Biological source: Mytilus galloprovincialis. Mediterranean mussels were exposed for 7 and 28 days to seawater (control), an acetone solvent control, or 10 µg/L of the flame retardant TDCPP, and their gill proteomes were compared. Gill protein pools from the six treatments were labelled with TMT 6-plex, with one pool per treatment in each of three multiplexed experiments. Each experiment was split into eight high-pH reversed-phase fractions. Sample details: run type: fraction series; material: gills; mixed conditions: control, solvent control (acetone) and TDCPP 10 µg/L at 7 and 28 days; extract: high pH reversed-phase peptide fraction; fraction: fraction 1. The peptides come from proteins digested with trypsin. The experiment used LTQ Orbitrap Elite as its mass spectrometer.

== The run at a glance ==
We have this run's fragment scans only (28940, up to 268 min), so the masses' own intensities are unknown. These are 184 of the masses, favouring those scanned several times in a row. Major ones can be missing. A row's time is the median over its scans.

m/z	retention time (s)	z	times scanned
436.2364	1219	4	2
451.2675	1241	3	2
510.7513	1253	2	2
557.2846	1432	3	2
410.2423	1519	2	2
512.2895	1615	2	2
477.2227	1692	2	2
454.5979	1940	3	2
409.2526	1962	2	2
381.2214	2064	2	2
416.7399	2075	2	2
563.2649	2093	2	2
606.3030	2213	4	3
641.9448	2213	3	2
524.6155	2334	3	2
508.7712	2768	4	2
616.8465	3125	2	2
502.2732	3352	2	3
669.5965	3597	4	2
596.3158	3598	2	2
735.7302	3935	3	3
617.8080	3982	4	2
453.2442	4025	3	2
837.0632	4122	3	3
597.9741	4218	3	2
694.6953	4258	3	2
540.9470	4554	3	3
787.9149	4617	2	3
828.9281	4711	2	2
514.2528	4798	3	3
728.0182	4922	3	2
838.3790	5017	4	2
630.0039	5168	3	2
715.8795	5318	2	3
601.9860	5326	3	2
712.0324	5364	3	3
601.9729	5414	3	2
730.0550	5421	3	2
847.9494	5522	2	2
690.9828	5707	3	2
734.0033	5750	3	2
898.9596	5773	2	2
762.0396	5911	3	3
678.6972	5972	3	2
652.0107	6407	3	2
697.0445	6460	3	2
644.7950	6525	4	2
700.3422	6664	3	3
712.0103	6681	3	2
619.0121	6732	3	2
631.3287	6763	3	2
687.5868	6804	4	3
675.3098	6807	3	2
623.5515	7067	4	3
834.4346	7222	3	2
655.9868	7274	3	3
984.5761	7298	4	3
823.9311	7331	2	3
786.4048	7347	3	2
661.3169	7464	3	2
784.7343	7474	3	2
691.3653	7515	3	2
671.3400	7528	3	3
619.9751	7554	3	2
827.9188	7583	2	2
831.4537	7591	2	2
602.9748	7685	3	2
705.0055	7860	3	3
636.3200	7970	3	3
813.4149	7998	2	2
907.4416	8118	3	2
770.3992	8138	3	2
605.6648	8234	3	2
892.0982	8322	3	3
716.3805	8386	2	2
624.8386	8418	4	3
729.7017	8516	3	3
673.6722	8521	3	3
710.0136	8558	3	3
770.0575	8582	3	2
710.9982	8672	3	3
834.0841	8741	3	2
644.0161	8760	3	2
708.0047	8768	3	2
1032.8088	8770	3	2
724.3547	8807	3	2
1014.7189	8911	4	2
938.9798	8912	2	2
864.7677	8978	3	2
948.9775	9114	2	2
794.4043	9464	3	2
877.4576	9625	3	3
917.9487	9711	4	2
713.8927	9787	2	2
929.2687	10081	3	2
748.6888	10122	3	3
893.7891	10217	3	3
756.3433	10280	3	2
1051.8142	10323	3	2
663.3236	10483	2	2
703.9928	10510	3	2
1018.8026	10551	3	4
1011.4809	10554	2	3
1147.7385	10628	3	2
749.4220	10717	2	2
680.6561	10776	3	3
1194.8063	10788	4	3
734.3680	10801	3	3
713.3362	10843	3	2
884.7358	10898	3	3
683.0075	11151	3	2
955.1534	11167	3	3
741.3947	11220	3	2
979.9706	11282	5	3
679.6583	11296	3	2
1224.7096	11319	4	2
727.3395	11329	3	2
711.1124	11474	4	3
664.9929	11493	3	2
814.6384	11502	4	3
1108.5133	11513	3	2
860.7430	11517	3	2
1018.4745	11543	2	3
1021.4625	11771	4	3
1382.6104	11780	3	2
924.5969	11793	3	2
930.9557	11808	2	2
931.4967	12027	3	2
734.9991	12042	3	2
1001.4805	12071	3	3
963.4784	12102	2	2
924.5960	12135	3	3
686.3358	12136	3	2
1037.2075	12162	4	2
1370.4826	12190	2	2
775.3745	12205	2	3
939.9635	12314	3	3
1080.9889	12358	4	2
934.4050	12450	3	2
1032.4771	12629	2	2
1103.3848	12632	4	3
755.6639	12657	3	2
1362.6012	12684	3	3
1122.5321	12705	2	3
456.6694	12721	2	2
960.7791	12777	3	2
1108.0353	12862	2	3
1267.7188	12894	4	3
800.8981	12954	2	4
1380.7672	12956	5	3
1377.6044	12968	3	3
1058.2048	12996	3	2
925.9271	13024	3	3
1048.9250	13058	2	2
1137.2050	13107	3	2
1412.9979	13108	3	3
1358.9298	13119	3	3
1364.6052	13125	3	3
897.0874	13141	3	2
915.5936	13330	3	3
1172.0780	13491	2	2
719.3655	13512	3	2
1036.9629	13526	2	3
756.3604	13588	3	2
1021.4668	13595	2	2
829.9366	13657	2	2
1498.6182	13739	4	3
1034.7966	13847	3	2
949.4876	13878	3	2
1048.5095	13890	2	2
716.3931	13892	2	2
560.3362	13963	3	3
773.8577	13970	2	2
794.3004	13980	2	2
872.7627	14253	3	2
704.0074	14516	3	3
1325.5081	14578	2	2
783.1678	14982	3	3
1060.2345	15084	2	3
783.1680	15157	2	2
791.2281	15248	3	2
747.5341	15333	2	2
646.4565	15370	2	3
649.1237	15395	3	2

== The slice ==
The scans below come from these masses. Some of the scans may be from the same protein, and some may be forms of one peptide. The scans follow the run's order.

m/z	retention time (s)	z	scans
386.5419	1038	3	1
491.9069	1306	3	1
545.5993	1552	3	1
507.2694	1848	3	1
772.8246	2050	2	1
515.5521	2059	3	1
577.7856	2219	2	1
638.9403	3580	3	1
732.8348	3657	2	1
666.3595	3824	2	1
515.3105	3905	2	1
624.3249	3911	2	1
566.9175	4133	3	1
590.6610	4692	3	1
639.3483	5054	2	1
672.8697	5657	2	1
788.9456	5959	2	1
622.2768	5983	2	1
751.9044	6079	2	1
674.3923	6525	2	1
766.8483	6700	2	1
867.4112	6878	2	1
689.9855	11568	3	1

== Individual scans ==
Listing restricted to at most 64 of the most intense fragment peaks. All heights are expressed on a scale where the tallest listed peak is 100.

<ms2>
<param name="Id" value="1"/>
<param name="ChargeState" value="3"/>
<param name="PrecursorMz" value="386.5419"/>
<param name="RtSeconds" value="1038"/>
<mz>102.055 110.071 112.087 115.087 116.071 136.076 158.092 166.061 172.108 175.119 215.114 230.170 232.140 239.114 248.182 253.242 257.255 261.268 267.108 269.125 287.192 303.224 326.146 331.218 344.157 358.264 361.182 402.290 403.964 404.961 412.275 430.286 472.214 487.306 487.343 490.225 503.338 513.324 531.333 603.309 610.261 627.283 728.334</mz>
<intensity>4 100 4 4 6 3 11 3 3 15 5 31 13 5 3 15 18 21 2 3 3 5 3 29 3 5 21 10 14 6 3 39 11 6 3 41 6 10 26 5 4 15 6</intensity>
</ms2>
Interpreted peaks:
175.119 → y1 +R
232.140 → y2 +G
361.182 → y3 +E
490.225 → y4 +E
627.283 → y5 +H
728.334 → y6 +T
331.218 → b1 +(+229.16)-T
430.286 → b2 +V
531.333 → b3 +T
158.092 → y1-NH3
215.114 → y2-NH3
344.157 → y3-NH3
472.214 → y4-H2O
610.261 → y5-NH3
412.275 → b2-H2O
513.324 → b3-H2O
303.224 → a1
402.290 → a2
503.338 → a3
239.114 → internal-TH
267.108 → internal-HE
102.055 → immonium E
110.071 → immonium H
112.087 → immonium R-NH3
230.170 → whole tag
Potential peptides:
  (+229.16)-TVTHEEGR (confident)
Protein: Ras-related protein Rab-25 (MGAL_10B033617, A0A8B6D857)

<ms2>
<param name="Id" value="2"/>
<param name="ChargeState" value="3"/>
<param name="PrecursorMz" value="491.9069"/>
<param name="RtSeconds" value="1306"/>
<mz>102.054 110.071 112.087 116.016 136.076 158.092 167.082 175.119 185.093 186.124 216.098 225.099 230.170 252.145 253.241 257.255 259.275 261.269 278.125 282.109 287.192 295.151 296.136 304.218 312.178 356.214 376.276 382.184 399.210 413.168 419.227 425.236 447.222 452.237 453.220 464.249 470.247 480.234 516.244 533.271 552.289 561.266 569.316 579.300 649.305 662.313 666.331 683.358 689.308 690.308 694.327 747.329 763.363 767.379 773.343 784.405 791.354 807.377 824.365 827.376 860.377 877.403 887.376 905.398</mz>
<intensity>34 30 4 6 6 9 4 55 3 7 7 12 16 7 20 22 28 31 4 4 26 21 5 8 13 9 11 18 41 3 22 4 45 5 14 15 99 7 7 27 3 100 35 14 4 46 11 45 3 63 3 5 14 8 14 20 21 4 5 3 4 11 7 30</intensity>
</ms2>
Interpreted peaks:
175.119 → y1 +R
312.178 → y2 +H
399.210 → y3 +S
470.247 → y4 +A
569.316 → y5 +V
683.358 → y6 +N
784.405 → y7 +T
287.192 → b1 +(+229.16)-G
447.222 → b2 +C(+57.02)
561.266 → b3 +N
690.308 → b4 +E
791.354 → b5 +T
905.398 → b6 +N
158.092 → y1-NH3
295.151 → y2-NH3
382.184 → y3-NH3
452.237 → y4-H2O
453.220 → y4-NH3
552.289 → y5-NH3
666.331 → y6-NH3
767.379 → y7-NH3
773.343 → b5-H2O
419.227 → a2
533.271 → a3
662.313 → a4
763.363 → a5
877.403 → a6
216.098 → internal-TN
225.099 → internal-SH
278.125 → internal-ASH-H2O
296.136 → internal-ASH
102.054 → immonium E
110.071 → immonium H
112.087 → immonium R-NH3
230.170 → whole tag
Potential peptides:
  (+229.16)-GC(+57.02)NETNVASHR (confident)
Protein: Tripartite motif-containing protein 2/3 (MGAL_10B011758, A0A8B6E6E7)

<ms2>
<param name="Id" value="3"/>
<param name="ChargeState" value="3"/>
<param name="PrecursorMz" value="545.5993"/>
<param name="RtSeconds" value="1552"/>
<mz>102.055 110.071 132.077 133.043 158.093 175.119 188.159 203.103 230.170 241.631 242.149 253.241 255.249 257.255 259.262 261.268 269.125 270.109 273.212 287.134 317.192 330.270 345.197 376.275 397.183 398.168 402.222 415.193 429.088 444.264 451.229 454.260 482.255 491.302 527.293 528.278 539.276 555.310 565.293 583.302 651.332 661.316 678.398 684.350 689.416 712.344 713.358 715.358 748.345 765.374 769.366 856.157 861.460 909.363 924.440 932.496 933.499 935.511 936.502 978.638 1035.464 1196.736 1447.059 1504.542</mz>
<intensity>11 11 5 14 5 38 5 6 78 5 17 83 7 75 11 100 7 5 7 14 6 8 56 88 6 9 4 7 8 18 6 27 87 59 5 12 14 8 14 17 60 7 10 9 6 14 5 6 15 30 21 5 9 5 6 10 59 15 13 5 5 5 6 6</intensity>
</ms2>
Interpreted peaks:
376.275 → y1 +K(+229.16)
491.302 → y2 +D
651.332 → y3 +C(+57.02)
765.374 → y4 +N
345.197 → b1 +(+229.16)-D
482.255 → b2 +H
241.631 → b2^2
583.302 → b3 +T
712.344 → b4 +E
769.366 → b5 +G
748.345 → y4-NH3
1035.464 → y7-NH3
565.293 → b3-H2O
454.260 → a2
555.310 → a3
684.350 → a4
102.055 → immonium E
110.071 → immonium H
133.043 → immonium C(cam)
230.170 → whole tag
Potential peptides:
  (+229.16)-DHTEGTNC(+57.02)DK(+229.16) (confident)
Protein: Laminin, alpha 3/5 (MGAL_10B077704, A0A8B6G9Q8)

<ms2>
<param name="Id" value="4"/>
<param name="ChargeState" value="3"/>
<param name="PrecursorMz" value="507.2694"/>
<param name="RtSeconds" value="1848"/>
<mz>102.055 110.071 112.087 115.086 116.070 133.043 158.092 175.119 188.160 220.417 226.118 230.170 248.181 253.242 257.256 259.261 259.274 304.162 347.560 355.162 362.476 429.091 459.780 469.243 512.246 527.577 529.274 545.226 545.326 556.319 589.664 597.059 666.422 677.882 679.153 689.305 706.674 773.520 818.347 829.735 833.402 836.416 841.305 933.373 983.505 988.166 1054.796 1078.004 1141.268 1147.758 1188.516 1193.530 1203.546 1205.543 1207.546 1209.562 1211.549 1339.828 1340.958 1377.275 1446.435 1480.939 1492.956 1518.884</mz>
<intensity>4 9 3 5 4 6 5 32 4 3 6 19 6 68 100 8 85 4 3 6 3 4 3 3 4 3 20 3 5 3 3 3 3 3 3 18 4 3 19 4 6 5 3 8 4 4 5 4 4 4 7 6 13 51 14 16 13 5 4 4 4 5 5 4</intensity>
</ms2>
Interpreted peaks:
175.119 → y1 +R
304.162 → y2 +E
529.274 → y4 +PQ
689.305 → y5 +C(+57.02)
818.347 → y6 +E
933.373 → y7 +D
158.092 → y1-NH3
512.246 → y4-NH3
102.055 → immonium E
112.087 → immonium R-NH3
133.043 → immonium C(cam)
230.170 → whole tag
Potential peptides:
  (+229.16)-K(+229.16)DEC(+57.02)PQER (confident)
Protein: Short-chain collagen C4-like (MGAL_10B066471, A0A8B6GUH0)

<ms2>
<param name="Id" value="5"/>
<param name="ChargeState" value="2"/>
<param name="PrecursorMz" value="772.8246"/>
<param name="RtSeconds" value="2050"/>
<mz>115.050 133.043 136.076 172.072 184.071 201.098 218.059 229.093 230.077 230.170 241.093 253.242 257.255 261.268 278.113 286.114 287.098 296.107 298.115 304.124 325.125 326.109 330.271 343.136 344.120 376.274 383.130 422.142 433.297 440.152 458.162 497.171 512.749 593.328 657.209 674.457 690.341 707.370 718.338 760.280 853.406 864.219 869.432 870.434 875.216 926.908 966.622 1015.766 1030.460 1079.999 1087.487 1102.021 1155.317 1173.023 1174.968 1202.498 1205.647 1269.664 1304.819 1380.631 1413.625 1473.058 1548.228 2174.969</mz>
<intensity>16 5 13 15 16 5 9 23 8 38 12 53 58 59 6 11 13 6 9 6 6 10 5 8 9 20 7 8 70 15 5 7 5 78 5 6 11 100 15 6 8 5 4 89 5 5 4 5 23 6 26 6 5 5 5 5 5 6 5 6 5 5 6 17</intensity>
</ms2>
Interpreted peaks:
376.274 → y1 +K(+229.16)
433.297 → y2 +G
593.328 → y3 +C(+57.02)
707.370 → y4 +N
870.434 → y5 +Y
1030.460 → y6 +C(+57.02)
1087.487 → y7 +G
115.050 → b2 +GG
172.072 → b3 +G
229.093 → b4 +G
286.114 → b5 +G
343.136 → b6 +G
458.162 → b7 +D
690.341 → y4-NH3
853.406 → y5-NH3
325.125 → b6-H2O
440.152 → b7-H2O
497.171 → b8-H2O
657.209 → b9-H2O
201.098 → a4
218.059 → internal-GC(+57.02)
230.077 → internal-GGD
278.113 → internal-YN
287.098 → internal-GGGD
133.043 → immonium C(cam)
136.076 → immonium Y
230.170 → whole tag
Potential peptides:
  GGGGGGDGC(+57.02)YNC(+57.02)GK(+229.16) (confident)
Protein: Cellular nucleic acid-binding protein (MGAL_10B003447, A0A8B6EM47)

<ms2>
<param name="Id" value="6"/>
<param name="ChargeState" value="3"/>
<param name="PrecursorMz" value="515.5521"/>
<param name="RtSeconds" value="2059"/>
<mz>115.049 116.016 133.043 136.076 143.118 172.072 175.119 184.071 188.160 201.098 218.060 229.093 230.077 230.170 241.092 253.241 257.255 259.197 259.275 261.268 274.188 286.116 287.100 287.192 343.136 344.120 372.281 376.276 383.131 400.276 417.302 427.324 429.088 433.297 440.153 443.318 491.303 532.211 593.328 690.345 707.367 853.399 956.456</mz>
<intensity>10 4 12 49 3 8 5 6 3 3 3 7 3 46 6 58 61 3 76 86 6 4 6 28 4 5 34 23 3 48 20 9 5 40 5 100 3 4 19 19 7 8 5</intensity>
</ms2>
Same neutral mass as scan 5, at another charge and at about the same time. The peaks in common include that scan's b3, b4, b5, b6, y1, y2, y3 and y4.
Interpreted peaks:
376.276 → y1 +K(+229.16)
433.297 → y2 +G
593.328 → y3 +C(+57.02)
707.367 → y4 +N
115.049 → b2 +GG
172.072 → b3 +G
229.093 → b4 +G
286.116 → b5 +G
343.136 → b6 +G
690.345 → y4-NH3
853.399 → y5-NH3
440.153 → b7-H2O
201.098 → a4
230.077 → internal-GGD
287.100 → internal-GGGD
133.043 → immonium C(cam)
136.076 → immonium Y
230.170 → whole tag
Potential peptides:
  GGGGGGDGC(+57.02)YNC(+57.02)GK(+229.16) (confident)
Protein: Cellular nucleic acid-binding protein (MGAL_10B003447, A0A8B6EM47)

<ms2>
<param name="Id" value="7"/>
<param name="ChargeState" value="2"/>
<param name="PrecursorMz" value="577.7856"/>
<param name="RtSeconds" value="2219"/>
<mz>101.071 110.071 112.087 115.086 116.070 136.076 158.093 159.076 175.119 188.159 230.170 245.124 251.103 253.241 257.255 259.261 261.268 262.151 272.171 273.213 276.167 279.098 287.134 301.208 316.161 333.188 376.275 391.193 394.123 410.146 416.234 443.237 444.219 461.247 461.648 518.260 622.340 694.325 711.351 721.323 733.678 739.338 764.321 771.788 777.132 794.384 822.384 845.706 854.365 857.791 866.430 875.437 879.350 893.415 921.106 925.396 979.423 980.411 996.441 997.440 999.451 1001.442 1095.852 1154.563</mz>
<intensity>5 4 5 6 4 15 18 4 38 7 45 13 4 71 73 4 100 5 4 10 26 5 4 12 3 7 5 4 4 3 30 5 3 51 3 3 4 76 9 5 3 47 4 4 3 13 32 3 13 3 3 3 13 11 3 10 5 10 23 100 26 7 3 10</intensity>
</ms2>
Interpreted peaks:
175.119 → y1 +R
262.151 → y2 +S
333.188 → y3 +A
461.247 → y4 +Q
739.338 → y6 +YD
854.365 → y7 +D
301.208 → b1 +(+229.16)-A
416.234 → b2 +D
694.325 → b4 +YD
822.384 → b5 +Q
893.415 → b6 +A
158.093 → y1-NH3
245.124 → y2-NH3
316.161 → y3-NH3
443.237 → y4-H2O
444.219 → y4-NH3
721.323 → y6-H2O
273.213 → a1
794.384 → a5
1154.563 → prec
287.134 → internal-QAS
394.123 → internal-DYD
101.071 → immonium Q
112.087 → immonium R-NH3
136.076 → immonium Y
230.170 → whole tag
Potential peptides:
  (+229.16)-ADYDQASR (confident)
Protein: RNA-binding protein Luc7-like 2 (MGAL_10B029633, A0A8B6HBZ9)

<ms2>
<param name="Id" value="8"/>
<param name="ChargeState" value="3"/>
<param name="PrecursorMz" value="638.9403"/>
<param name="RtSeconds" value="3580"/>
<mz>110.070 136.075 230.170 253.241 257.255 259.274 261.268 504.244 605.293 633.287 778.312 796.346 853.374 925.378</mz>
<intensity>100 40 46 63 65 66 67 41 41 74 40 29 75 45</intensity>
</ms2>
Interpreted peaks:
778.312 → y6
925.378 → y7 +F
504.244 → b2 +(+229.16)-C(+57.02)N
633.287 → b3 +E
796.346 → b4 +Y
853.374 → b5 +G
605.293 → a3
110.070 → immonium H
136.075 → immonium Y
230.170 → whole tag
Potential peptides:
  (+229.16)-C(+57.02)NEYGHFAREC(+57.02)DQ (confident)
Protein: Cellular nucleic acid-binding protein (MGAL_10B003447, A0A8B6EM47)

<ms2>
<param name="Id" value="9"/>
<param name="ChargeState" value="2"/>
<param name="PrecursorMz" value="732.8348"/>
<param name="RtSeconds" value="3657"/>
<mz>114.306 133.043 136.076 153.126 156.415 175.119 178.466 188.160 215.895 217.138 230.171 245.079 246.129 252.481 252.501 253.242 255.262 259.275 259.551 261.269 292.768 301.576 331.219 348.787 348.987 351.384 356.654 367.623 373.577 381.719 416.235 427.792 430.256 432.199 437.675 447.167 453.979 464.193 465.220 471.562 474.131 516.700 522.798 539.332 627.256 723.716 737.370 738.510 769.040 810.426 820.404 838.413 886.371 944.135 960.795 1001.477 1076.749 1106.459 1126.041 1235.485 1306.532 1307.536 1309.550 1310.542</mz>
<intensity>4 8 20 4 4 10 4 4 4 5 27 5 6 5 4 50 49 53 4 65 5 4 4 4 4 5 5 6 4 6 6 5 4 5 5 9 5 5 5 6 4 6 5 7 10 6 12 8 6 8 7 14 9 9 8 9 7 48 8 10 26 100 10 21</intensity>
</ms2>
Interpreted peaks:
175.119 → y1 +R
464.193 → y3 +C(+57.02)E
627.256 → y4 +Y
886.371 → y7 +TGT
1106.459 → y9 +GY
416.235 → b2 +(+229.16)-EG
737.370 → b5 +YTG
838.413 → b6 +T
1001.477 → b7 +Y
447.167 → y3-NH3
820.404 → b6-H2O
331.219 → a1
810.426 → a6
133.043 → immonium C(cam)
136.076 → immonium Y
230.171 → whole tag
Potential peptides:
  (+229.16)-EGYTGTYC(+57.02)ER (confident)
Protein: Laminin, alpha 3/5 (MGAL_10B077704, A0A8B6G9Q8)

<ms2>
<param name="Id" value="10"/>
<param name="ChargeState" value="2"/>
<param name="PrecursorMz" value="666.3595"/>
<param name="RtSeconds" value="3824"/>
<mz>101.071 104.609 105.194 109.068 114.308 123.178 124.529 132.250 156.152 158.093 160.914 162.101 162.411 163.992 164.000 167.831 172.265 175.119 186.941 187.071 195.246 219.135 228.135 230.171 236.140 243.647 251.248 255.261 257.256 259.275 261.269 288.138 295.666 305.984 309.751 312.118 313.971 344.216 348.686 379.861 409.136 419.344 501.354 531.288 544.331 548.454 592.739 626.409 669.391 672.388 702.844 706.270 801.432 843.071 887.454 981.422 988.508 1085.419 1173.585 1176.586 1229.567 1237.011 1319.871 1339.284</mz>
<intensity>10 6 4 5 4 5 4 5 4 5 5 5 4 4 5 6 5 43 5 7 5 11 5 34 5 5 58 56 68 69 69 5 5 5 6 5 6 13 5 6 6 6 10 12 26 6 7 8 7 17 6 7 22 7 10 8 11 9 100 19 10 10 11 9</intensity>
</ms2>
Interpreted peaks:
175.119 → y1 +R
531.288 → y4 +LQD
887.454 → y7 +VQE
988.508 → y8 +T
344.216 → b1 +(+229.16)-N
544.331 → b3 +TV
672.388 → b4 +Q
801.432 → b5 +E
158.093 → y1-NH3
101.071 → immonium Q
230.171 → whole tag
Potential peptides:
  (+229.16)-NTVQELQDR (probable)
Protein: Laminin, alpha 3/5 (MGAL_10B077704, A0A8B6G9Q8)

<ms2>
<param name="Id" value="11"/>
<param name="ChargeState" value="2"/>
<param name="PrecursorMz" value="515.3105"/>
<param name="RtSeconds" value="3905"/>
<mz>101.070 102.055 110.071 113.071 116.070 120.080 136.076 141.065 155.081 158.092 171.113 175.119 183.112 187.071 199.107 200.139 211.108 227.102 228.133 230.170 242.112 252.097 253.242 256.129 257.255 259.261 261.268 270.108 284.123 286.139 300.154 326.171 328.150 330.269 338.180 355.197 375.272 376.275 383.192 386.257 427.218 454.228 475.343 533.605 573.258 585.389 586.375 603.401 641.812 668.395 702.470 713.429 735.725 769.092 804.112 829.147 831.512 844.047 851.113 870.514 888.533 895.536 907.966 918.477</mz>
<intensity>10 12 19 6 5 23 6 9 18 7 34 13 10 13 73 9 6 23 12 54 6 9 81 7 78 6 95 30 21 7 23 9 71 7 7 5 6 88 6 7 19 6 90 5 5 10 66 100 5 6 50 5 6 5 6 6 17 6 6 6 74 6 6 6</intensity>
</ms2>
Interpreted peaks:
376.275 → y1 +K(+229.16)
475.343 → y2 +V
603.401 → y3 +Q
831.512 → y5 +LD
199.107 → b2 +TP
427.218 → b4 +LD
585.389 → y3-H2O
586.375 → y3-NH3
171.113 → a2
326.171 → internal-PLD
454.228 → internal-PLDQ
101.070 → immonium Q
230.170 → whole tag
Potential peptides:
  TPLDQVK(+229.16) (probable)
Protein: Uracil-DNA glycosylase (MGAL_10B085143, A0A8B6EV41)

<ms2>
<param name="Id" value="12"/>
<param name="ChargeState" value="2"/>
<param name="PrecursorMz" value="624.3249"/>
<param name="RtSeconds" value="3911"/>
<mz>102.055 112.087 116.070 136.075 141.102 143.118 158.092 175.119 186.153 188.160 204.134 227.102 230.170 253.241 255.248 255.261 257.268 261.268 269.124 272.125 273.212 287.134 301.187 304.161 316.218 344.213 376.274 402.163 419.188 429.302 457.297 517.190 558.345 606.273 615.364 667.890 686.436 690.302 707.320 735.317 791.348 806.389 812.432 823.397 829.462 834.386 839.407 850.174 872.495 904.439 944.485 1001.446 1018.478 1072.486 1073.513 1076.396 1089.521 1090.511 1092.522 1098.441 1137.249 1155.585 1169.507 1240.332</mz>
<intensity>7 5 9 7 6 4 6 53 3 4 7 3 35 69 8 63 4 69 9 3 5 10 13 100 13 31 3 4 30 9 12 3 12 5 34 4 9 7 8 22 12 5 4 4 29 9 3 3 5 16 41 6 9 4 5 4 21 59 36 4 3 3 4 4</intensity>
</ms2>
Interpreted peaks:
175.119 → y1 +R
304.161 → y2 +E
419.188 → y3 +D
690.302 → y6 +GVD
791.348 → y7 +T
904.439 → y8 +L
344.213 → b1 +(+229.16)-N
457.297 → b2 +L
558.345 → b3 +T
615.364 → b4 +G
829.462 → b6 +VD
944.485 → b7 +D
158.092 → y1-NH3
287.134 → y2-NH3
402.163 → y3-NH3
517.190 → y4-NH3
812.432 → b6-NH3
316.218 → a1
429.302 → a2
272.125 → internal-GVD
102.055 → immonium E
112.087 → immonium R-NH3
230.170 → whole tag
Potential peptides:
  (+229.16)-NLTGVDDER (confident)
Protein: UBX domain-containing protein 1 (MGAL_10B073290, A0A8B6GPT2)

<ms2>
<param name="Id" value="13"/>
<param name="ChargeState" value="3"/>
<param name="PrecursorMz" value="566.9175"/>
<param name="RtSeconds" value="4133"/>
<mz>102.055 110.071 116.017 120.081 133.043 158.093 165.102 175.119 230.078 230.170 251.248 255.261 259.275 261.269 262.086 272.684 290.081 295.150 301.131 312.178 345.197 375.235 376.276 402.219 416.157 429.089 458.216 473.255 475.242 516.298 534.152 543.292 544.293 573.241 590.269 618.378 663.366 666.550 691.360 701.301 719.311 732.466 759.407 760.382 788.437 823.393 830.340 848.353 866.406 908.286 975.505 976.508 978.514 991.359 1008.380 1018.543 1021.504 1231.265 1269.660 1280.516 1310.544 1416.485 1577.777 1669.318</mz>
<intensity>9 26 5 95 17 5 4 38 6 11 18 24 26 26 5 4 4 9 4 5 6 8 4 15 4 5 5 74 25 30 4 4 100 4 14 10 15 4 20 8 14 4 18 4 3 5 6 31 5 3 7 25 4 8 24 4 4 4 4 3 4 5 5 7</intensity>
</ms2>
Interpreted peaks:
175.119 → y1 +R
312.178 → y2 +H
475.242 → y3 +Y
590.269 → y4 +D
719.311 → y5 +E
848.353 → y6 +E
1008.380 → y7 +C(+57.02)
345.197 → b1 +(+229.16)-D
402.219 → b2 +G
473.255 → b3 +A
544.293 → b4 +A
691.360 → b5 +F
158.093 → y1-NH3
295.150 → y2-NH3
458.216 → y3-NH3
573.241 → y4-NH3
701.301 → y5-H2O
830.340 → y6-H2O
991.359 → y7-NH3
516.298 → a4
663.366 → a5
262.086 → internal-C(+57.02)E-CO
290.081 → internal-C(+57.02)E
301.131 → internal-YH
416.157 → internal-DYH
534.152 → internal-C(+57.02)EED
102.055 → immonium E
110.071 → immonium H
120.081 → immonium F
133.043 → immonium C(cam)
230.170 → whole tag
Potential peptides:
  (+229.16)-DGAAFC(+57.02)EEDYHR (confident)
Protein: LIM zinc-binding domain-containing protein (MGAL_10B092248A, A0A8B6FBW2)

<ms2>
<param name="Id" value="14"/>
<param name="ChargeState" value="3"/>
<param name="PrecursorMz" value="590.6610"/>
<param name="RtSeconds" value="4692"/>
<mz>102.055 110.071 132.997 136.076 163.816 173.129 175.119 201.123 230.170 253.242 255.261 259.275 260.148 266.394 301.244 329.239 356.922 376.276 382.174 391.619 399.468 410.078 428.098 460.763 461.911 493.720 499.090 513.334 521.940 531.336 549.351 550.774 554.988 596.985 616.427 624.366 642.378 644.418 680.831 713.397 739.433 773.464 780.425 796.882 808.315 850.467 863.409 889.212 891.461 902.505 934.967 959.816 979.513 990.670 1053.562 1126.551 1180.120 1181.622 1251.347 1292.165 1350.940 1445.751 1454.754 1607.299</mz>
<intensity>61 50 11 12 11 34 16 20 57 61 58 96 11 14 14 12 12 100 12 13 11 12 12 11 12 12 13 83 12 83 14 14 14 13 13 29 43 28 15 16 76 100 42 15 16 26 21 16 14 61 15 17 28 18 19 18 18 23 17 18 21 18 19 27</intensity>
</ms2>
Interpreted peaks:
376.276 → y1 +K(+229.16)
513.334 → y2 +H
642.378 → y3 +E
739.433 → y4 +P
1126.551 → y7 +EEE
329.239 → b1 +(+229.16)-V
531.336 → b3 +TT
644.418 → b4 +I
773.464 → b5 +E
902.505 → b6 +E
624.366 → y3-H2O
850.467 → y5-H2O
979.513 → y6-H2O
301.244 → a1
616.427 → a4
102.055 → immonium E
110.071 → immonium H
230.170 → whole tag
Potential peptides:
  (+229.16)-VTTIEEEPEHK(+229.16) (confident)
Protein: Reticulon-like protein (MGAL_10B026016, A0A8B6EAE0)

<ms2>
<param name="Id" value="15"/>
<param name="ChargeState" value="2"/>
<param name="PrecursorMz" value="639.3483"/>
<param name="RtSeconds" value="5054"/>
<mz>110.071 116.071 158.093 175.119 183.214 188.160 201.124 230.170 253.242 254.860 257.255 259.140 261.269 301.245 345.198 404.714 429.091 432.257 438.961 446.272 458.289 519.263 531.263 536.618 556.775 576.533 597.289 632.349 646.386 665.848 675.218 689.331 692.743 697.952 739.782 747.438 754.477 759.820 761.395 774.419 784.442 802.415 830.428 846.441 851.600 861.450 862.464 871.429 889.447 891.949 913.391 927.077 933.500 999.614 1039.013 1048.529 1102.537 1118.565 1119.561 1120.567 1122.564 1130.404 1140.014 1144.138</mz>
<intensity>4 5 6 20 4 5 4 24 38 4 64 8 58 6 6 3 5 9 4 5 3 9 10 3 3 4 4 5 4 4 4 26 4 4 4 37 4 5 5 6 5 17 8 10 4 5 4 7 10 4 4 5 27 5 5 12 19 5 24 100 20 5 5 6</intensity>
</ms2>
Interpreted peaks:
175.119 → y1 +R
646.386 → y6
747.438 → y7 +T
862.464 → y8 +D
933.500 → y9 +A
345.198 → b1 +(+229.16)-D
531.263 → b3 +AD
689.331 → b5 +TG
802.415 → b6 +L
889.447 → b7 +S
158.093 → y1-NH3
259.140 → y2-NH3
871.429 → b7-H2O
774.419 → a6
861.450 → a7
230.170 → whole tag
Potential peptides:
  (+229.16)-DADTGLSITR (confident)
Protein: Laminin, alpha 3/5 (MGAL_10B077704, A0A8B6G9Q8)

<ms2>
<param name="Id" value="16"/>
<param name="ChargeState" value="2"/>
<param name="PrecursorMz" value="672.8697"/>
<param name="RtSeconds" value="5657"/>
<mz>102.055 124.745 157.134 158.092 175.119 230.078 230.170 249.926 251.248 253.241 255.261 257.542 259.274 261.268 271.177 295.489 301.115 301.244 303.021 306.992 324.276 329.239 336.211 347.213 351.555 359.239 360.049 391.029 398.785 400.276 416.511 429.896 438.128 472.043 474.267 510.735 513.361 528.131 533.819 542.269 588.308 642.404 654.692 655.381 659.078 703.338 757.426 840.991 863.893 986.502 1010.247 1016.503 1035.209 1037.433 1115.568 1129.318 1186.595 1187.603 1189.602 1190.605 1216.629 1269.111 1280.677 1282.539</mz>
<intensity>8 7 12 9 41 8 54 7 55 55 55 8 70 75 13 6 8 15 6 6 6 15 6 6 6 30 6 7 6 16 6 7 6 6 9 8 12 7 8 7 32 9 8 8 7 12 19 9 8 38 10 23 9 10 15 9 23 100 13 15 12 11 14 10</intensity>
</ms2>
Interpreted peaks:
175.119 → y1 +R
359.239 → y3 +AI
474.267 → y4 +D
588.308 → y5 +N
703.338 → y6 +D
1016.503 → y9 +ALE
329.239 → b1 +(+229.16)-V
400.276 → b2 +A
513.361 → b3 +L
642.404 → b4 +E
757.426 → b5 +D
986.502 → b7 +ND
158.092 → y1-NH3
271.177 → y2-NH3
301.244 → a1
301.115 → internal-NDA
102.055 → immonium E
230.170 → whole tag
Potential peptides:
  (+229.16)-VALEDNDAIR (confident)
Protein: Ectoine hydroxylase (MGAL_10B050214, A0A8B6EA29)

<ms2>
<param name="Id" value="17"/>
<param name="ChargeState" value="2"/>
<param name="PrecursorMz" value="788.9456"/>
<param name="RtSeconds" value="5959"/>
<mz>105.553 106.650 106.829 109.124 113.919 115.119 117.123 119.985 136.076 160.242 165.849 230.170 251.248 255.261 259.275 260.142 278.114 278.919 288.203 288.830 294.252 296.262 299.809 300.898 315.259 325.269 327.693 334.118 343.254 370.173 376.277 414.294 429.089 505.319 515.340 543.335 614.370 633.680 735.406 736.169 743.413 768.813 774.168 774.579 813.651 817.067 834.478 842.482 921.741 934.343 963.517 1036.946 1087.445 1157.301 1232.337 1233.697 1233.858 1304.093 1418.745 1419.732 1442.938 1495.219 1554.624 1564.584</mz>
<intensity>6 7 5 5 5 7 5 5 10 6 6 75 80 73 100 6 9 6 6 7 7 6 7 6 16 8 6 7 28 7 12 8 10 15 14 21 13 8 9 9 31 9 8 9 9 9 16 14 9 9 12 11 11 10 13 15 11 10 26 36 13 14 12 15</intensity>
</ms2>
Interpreted peaks:
376.277 → y1 +K(+229.16)
505.319 → y2 +E
735.406 → y4 +TE
834.478 → y5 +V
963.517 → y6 +E
343.254 → b1 +(+229.16)-L
414.294 → b2 +A
543.335 → b3 +E
614.370 → b4 +A
743.413 → b5 +E
842.482 → b6 +V
315.259 → a1
515.340 → a3
230.170 → whole tag
Potential peptides:
  (+229.16)-LAEAEVTEEK(+229.16) (confident)
Protein: Dynein heavy chain, axonemal (MGAL_10B071738, A0A8B6E1I1)

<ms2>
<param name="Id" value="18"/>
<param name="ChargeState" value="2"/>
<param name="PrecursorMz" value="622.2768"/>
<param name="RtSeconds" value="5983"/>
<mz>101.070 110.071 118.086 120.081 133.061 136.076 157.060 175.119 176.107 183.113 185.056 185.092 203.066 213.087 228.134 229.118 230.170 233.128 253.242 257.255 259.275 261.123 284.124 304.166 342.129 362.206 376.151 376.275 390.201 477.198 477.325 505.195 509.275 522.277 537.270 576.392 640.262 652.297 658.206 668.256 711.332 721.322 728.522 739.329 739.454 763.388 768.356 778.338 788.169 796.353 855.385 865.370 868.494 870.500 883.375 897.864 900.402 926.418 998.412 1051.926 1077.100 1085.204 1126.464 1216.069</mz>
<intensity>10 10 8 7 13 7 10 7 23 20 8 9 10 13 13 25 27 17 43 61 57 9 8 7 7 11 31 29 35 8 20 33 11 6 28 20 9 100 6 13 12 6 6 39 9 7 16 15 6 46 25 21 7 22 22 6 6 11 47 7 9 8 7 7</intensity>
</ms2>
Interpreted peaks:
118.086 → y1 +V
390.201 → b1 +(+229.16)-C(+57.02)
537.270 → b2 +F
652.297 → b3 +D
739.329 → b4 +S
796.353 → b5 +G
883.375 → b6 +S
998.412 → b7 +D
1126.464 → b8 +Q
228.134 → y2-H2O
229.118 → y2-NH3
721.322 → b4-H2O
778.338 → b5-H2O
865.370 → b6-H2O
362.206 → a1
509.275 → a2
711.332 → a4
768.356 → a5
855.385 → a6
101.070 → immonium Q
120.081 → immonium F
230.170 → whole tag
Potential peptides:
  (+229.16)-C(+57.02)FDSGSDQV (confident)
Protein: Uncharacterized protein (MGAL_10B006037, A0A8B6E3I9)

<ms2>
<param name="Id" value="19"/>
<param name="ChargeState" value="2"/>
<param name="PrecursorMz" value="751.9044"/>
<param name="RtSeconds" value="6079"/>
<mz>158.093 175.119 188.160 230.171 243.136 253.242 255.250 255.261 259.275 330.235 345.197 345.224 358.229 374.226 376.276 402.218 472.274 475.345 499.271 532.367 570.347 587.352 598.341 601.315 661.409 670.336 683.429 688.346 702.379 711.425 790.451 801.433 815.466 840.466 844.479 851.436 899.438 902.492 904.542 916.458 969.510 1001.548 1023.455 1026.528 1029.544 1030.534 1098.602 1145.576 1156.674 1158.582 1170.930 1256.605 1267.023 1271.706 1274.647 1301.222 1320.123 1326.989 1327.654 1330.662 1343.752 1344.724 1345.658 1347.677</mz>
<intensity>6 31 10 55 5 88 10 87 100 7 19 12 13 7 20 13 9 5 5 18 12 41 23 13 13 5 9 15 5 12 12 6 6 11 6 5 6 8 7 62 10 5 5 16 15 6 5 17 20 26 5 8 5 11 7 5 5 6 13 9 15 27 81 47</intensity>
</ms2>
Interpreted peaks:
175.119 → y1 +R
345.224 → y3 +AV
587.352 → y5 +LE
702.379 → y6 +D
815.466 → y7 +L
902.492 → y8 +S
1145.576 → y10 +NE
358.229 → b1 +(+229.16)-Q
472.274 → b2 +N
601.315 → b3 +E
688.346 → b4 +S
801.433 → b5 +L
916.458 → b6 +D
1029.544 → b7 +L
1158.582 → b8 +E
158.093 → y1-NH3
670.336 → b4-H2O
899.438 → b6-NH3
330.235 → a1
1001.548 → a7
230.171 → whole tag
Potential peptides:
  (+229.16)-QNESLDLEAVR (confident)
Protein: Dynein heavy chain, axonemal (MGAL_10B071738, A0A8B6E1I1)

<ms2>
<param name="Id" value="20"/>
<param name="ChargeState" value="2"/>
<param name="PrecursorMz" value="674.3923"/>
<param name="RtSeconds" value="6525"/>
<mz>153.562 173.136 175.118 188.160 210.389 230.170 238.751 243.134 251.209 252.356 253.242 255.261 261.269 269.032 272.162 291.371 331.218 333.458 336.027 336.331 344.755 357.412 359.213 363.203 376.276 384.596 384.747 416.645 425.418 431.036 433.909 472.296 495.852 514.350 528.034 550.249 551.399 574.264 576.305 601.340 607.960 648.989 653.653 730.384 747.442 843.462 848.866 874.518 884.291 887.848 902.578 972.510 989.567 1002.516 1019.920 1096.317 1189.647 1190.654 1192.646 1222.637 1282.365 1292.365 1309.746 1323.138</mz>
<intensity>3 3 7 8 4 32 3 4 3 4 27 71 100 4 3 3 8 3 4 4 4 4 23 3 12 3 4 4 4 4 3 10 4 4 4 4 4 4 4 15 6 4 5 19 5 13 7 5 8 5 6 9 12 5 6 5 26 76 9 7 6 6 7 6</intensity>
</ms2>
Interpreted peaks:
376.276 → y1 +K(+229.16)
747.442 → y4 +ELE
989.567 → y6 +LE
359.213 → b1 +(+229.16)-E
472.296 → b2 +L
601.340 → b3 +E
730.384 → b4 +E
843.462 → b5 +L
972.510 → b6 +E
331.218 → a1
230.170 → whole tag
Potential peptides:
  (+229.16)-ELEELEK(+229.16) (possible)
  (+229.16)-EIEELEK(+229.16) (possible)
The sequence fits with Ile and with Leu.
Protein: Uncharacterized protein (MGAL_10B001024, A0A8B6CYI7)

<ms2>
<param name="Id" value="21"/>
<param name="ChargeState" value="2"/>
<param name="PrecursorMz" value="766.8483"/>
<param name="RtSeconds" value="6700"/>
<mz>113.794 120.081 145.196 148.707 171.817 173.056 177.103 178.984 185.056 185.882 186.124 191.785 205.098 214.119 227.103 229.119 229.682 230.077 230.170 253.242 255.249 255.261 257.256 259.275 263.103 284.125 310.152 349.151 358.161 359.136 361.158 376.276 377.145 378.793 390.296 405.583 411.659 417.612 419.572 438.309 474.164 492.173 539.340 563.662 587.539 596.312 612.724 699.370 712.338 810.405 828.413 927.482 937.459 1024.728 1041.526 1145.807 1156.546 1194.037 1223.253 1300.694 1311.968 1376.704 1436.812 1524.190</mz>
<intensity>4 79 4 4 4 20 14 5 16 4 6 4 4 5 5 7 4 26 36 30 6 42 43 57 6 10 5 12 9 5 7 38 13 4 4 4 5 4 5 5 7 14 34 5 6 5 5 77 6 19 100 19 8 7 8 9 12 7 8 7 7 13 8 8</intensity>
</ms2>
Interpreted peaks:
376.276 → y1 +K(+229.16)
539.340 → y2 +Y
699.370 → y3 +C(+57.02)
828.413 → y4 +E
927.482 → y5 +V
1041.526 → y6 +N
1156.546 → y7 +D
173.056 → b2 +DG
230.077 → b3 +G
377.145 → b4 +F
492.173 → b5 +D
810.405 → y4-H2O
359.136 → b4-H2O
474.164 → b5-H2O
349.151 → a4
177.103 → internal-GF-CO
186.124 → internal-NV-CO
205.098 → internal-GF
214.119 → internal-NV
229.119 → internal-VE
263.103 → internal-FD
120.081 → immonium F
230.170 → whole tag
Potential peptides:
  DGGFDNVEC(+57.02)YK(+229.16) (confident)
Protein: Cellular nucleic acid-binding protein (MGAL_10B003447, A0A8B6EM47)

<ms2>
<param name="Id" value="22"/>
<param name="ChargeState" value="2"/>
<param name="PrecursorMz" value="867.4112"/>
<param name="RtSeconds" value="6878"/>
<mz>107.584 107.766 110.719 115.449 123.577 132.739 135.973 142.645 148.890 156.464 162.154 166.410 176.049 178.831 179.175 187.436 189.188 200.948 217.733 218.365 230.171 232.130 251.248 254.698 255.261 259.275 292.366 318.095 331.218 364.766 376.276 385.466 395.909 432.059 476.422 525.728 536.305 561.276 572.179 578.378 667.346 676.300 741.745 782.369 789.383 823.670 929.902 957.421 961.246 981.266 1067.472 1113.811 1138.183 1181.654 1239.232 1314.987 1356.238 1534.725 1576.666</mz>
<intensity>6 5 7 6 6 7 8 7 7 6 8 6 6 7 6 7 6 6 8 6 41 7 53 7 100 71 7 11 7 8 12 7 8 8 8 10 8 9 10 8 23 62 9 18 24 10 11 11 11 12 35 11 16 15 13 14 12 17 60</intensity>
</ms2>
Interpreted peaks:
376.276 → y1 +K(+229.16)
536.305 → y2 +C(+57.02)
667.346 → y3 +M
782.369 → y4 +D
561.276 → b3 +(+229.16)-ESD
676.300 → b4 +D
789.383 → b5 +I
1067.472 → b7 +YD
331.218 → a1
318.095 → internal-SDD
230.171 → whole tag
Potential peptides:
  (+229.16)-ESDDIYDMC(+57.02)K(+229.16) (confident)
Protein: Uncharacterized protein (MGAL_10B006037, A0A8B6E3I9)

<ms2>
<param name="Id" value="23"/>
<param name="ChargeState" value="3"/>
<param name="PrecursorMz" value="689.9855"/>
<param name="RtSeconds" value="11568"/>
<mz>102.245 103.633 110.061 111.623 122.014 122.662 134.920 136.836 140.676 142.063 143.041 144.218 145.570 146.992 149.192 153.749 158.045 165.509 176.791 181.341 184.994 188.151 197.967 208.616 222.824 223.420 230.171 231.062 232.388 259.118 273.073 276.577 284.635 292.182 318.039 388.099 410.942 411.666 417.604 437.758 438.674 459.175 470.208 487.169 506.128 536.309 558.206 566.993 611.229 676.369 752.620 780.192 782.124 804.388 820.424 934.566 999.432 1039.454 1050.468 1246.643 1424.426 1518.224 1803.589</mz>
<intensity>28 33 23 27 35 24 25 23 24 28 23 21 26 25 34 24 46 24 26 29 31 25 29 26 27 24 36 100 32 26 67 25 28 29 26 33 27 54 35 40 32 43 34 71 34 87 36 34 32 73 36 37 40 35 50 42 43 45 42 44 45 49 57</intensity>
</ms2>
Interpreted peaks: no assignments
Potential peptides: unknown

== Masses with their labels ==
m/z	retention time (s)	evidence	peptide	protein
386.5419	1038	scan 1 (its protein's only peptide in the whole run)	(+229.16)-TVTHEEGR	Ras-related protein Rab-25 (A0A8B6D857) (rests on one peptide)
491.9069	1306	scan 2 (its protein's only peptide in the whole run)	(+229.16)-GC(+57.02)NETNVASHR	Tripartite motif-containing protein 2/3 (A0A8B6E6E7) (rests on one peptide)
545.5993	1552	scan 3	(+229.16)-DHTEGTNC(+57.02)DK(+229.16)	Laminin, alpha 3/5 (A0A8B6G9Q8)
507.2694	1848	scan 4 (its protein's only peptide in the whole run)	(+229.16)-K(+229.16)DEC(+57.02)PQER	Short-chain collagen C4-like (A0A8B6GUH0) (rests on one peptide)
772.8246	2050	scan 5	GGGGGGDGC(+57.02)YNC(+57.02)GK(+229.16)	Cellular nucleic acid-binding protein (A0A8B6EM47)
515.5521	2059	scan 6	GGGGGGDGC(+57.02)YNC(+57.02)GK(+229.16)	Cellular nucleic acid-binding protein (A0A8B6EM47)
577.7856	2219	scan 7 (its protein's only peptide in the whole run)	(+229.16)-ADYDQASR	RNA-binding protein Luc7-like 2 (A0A8B6HBZ9) (rests on one peptide)
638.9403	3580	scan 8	(+229.16)-C(+57.02)NEYGHFAREC(+57.02)DQ	Cellular nucleic acid-binding protein (A0A8B6EM47)
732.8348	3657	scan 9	(+229.16)-EGYTGTYC(+57.02)ER	Laminin, alpha 3/5 (A0A8B6G9Q8)
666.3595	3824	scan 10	(+229.16)-NTVQELQDR	Laminin, alpha 3/5 (A0A8B6G9Q8)
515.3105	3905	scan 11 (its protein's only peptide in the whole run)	TPLDQVK(+229.16)	Uracil-DNA glycosylase (A0A8B6EV41) (rests on one peptide)
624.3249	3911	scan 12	(+229.16)-NLTGVDDER	UBX domain-containing protein 1 (A0A8B6GPT2)
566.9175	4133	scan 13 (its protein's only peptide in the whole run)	(+229.16)-DGAAFC(+57.02)EEDYHR	LIM zinc-binding domain-containing protein (A0A8B6FBW2) (rests on one peptide)
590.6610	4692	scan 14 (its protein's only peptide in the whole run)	(+229.16)-VTTIEEEPEHK(+229.16)	Reticulon-like protein (A0A8B6EAE0) (rests on one peptide)
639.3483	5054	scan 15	(+229.16)-DADTGLSITR	Laminin, alpha 3/5 (A0A8B6G9Q8)
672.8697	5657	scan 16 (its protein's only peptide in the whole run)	(+229.16)-VALEDNDAIR	Ectoine hydroxylase (A0A8B6EA29) (rests on one peptide)
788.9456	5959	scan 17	(+229.16)-LAEAEVTEEK(+229.16)	Dynein heavy chain, axonemal (A0A8B6E1I1)
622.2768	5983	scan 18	(+229.16)-C(+57.02)FDSGSDQV	Uncharacterized protein (A0A8B6E3I9)
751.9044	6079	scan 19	(+229.16)-QNESLDLEAVR	Dynein heavy chain, axonemal (A0A8B6E1I1)
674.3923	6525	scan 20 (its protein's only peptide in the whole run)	(+229.16)-ELEELEK(+229.16) (I or L uncertain)	Uncharacterized protein (A0A8B6CYI7) (rests on one peptide)
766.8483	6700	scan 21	DGGFDNVEC(+57.02)YK(+229.16)	Cellular nucleic acid-binding protein (A0A8B6EM47)
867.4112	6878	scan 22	(+229.16)-ESDDIYDMC(+57.02)K(+229.16)	Uncharacterized protein (A0A8B6E3I9)
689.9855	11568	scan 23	unknown	-

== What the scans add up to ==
- Scans 3, 9, 10 and 15: 4 peptides of Laminin, alpha 3/5 (MGAL_10B077704, A0A8B6G9Q8). These scans cover residues 386-395, 1725-1734, 1894-1903 and 2649-2657 of its 3651 residues.
- Scans 5, 6, 8 and 21: 3 peptides of Cellular nucleic acid-binding protein (MGAL_10B003447, A0A8B6EM47). These scans cover residues 113-126, 183-193 and 222-234 of its 234 residues.
- Scans 17 and 19: 2 peptides of Dynein heavy chain, axonemal (MGAL_10B071738, A0A8B6E1I1). These scans cover residues 667-677 and 3281-3290 of its 4170 residues.
- Scans 18 and 22: 2 peptides of Uncharacterized protein (MGAL_10B006037, A0A8B6E3I9). These scans cover residues 101-110 and 120-128 of its 130 residues.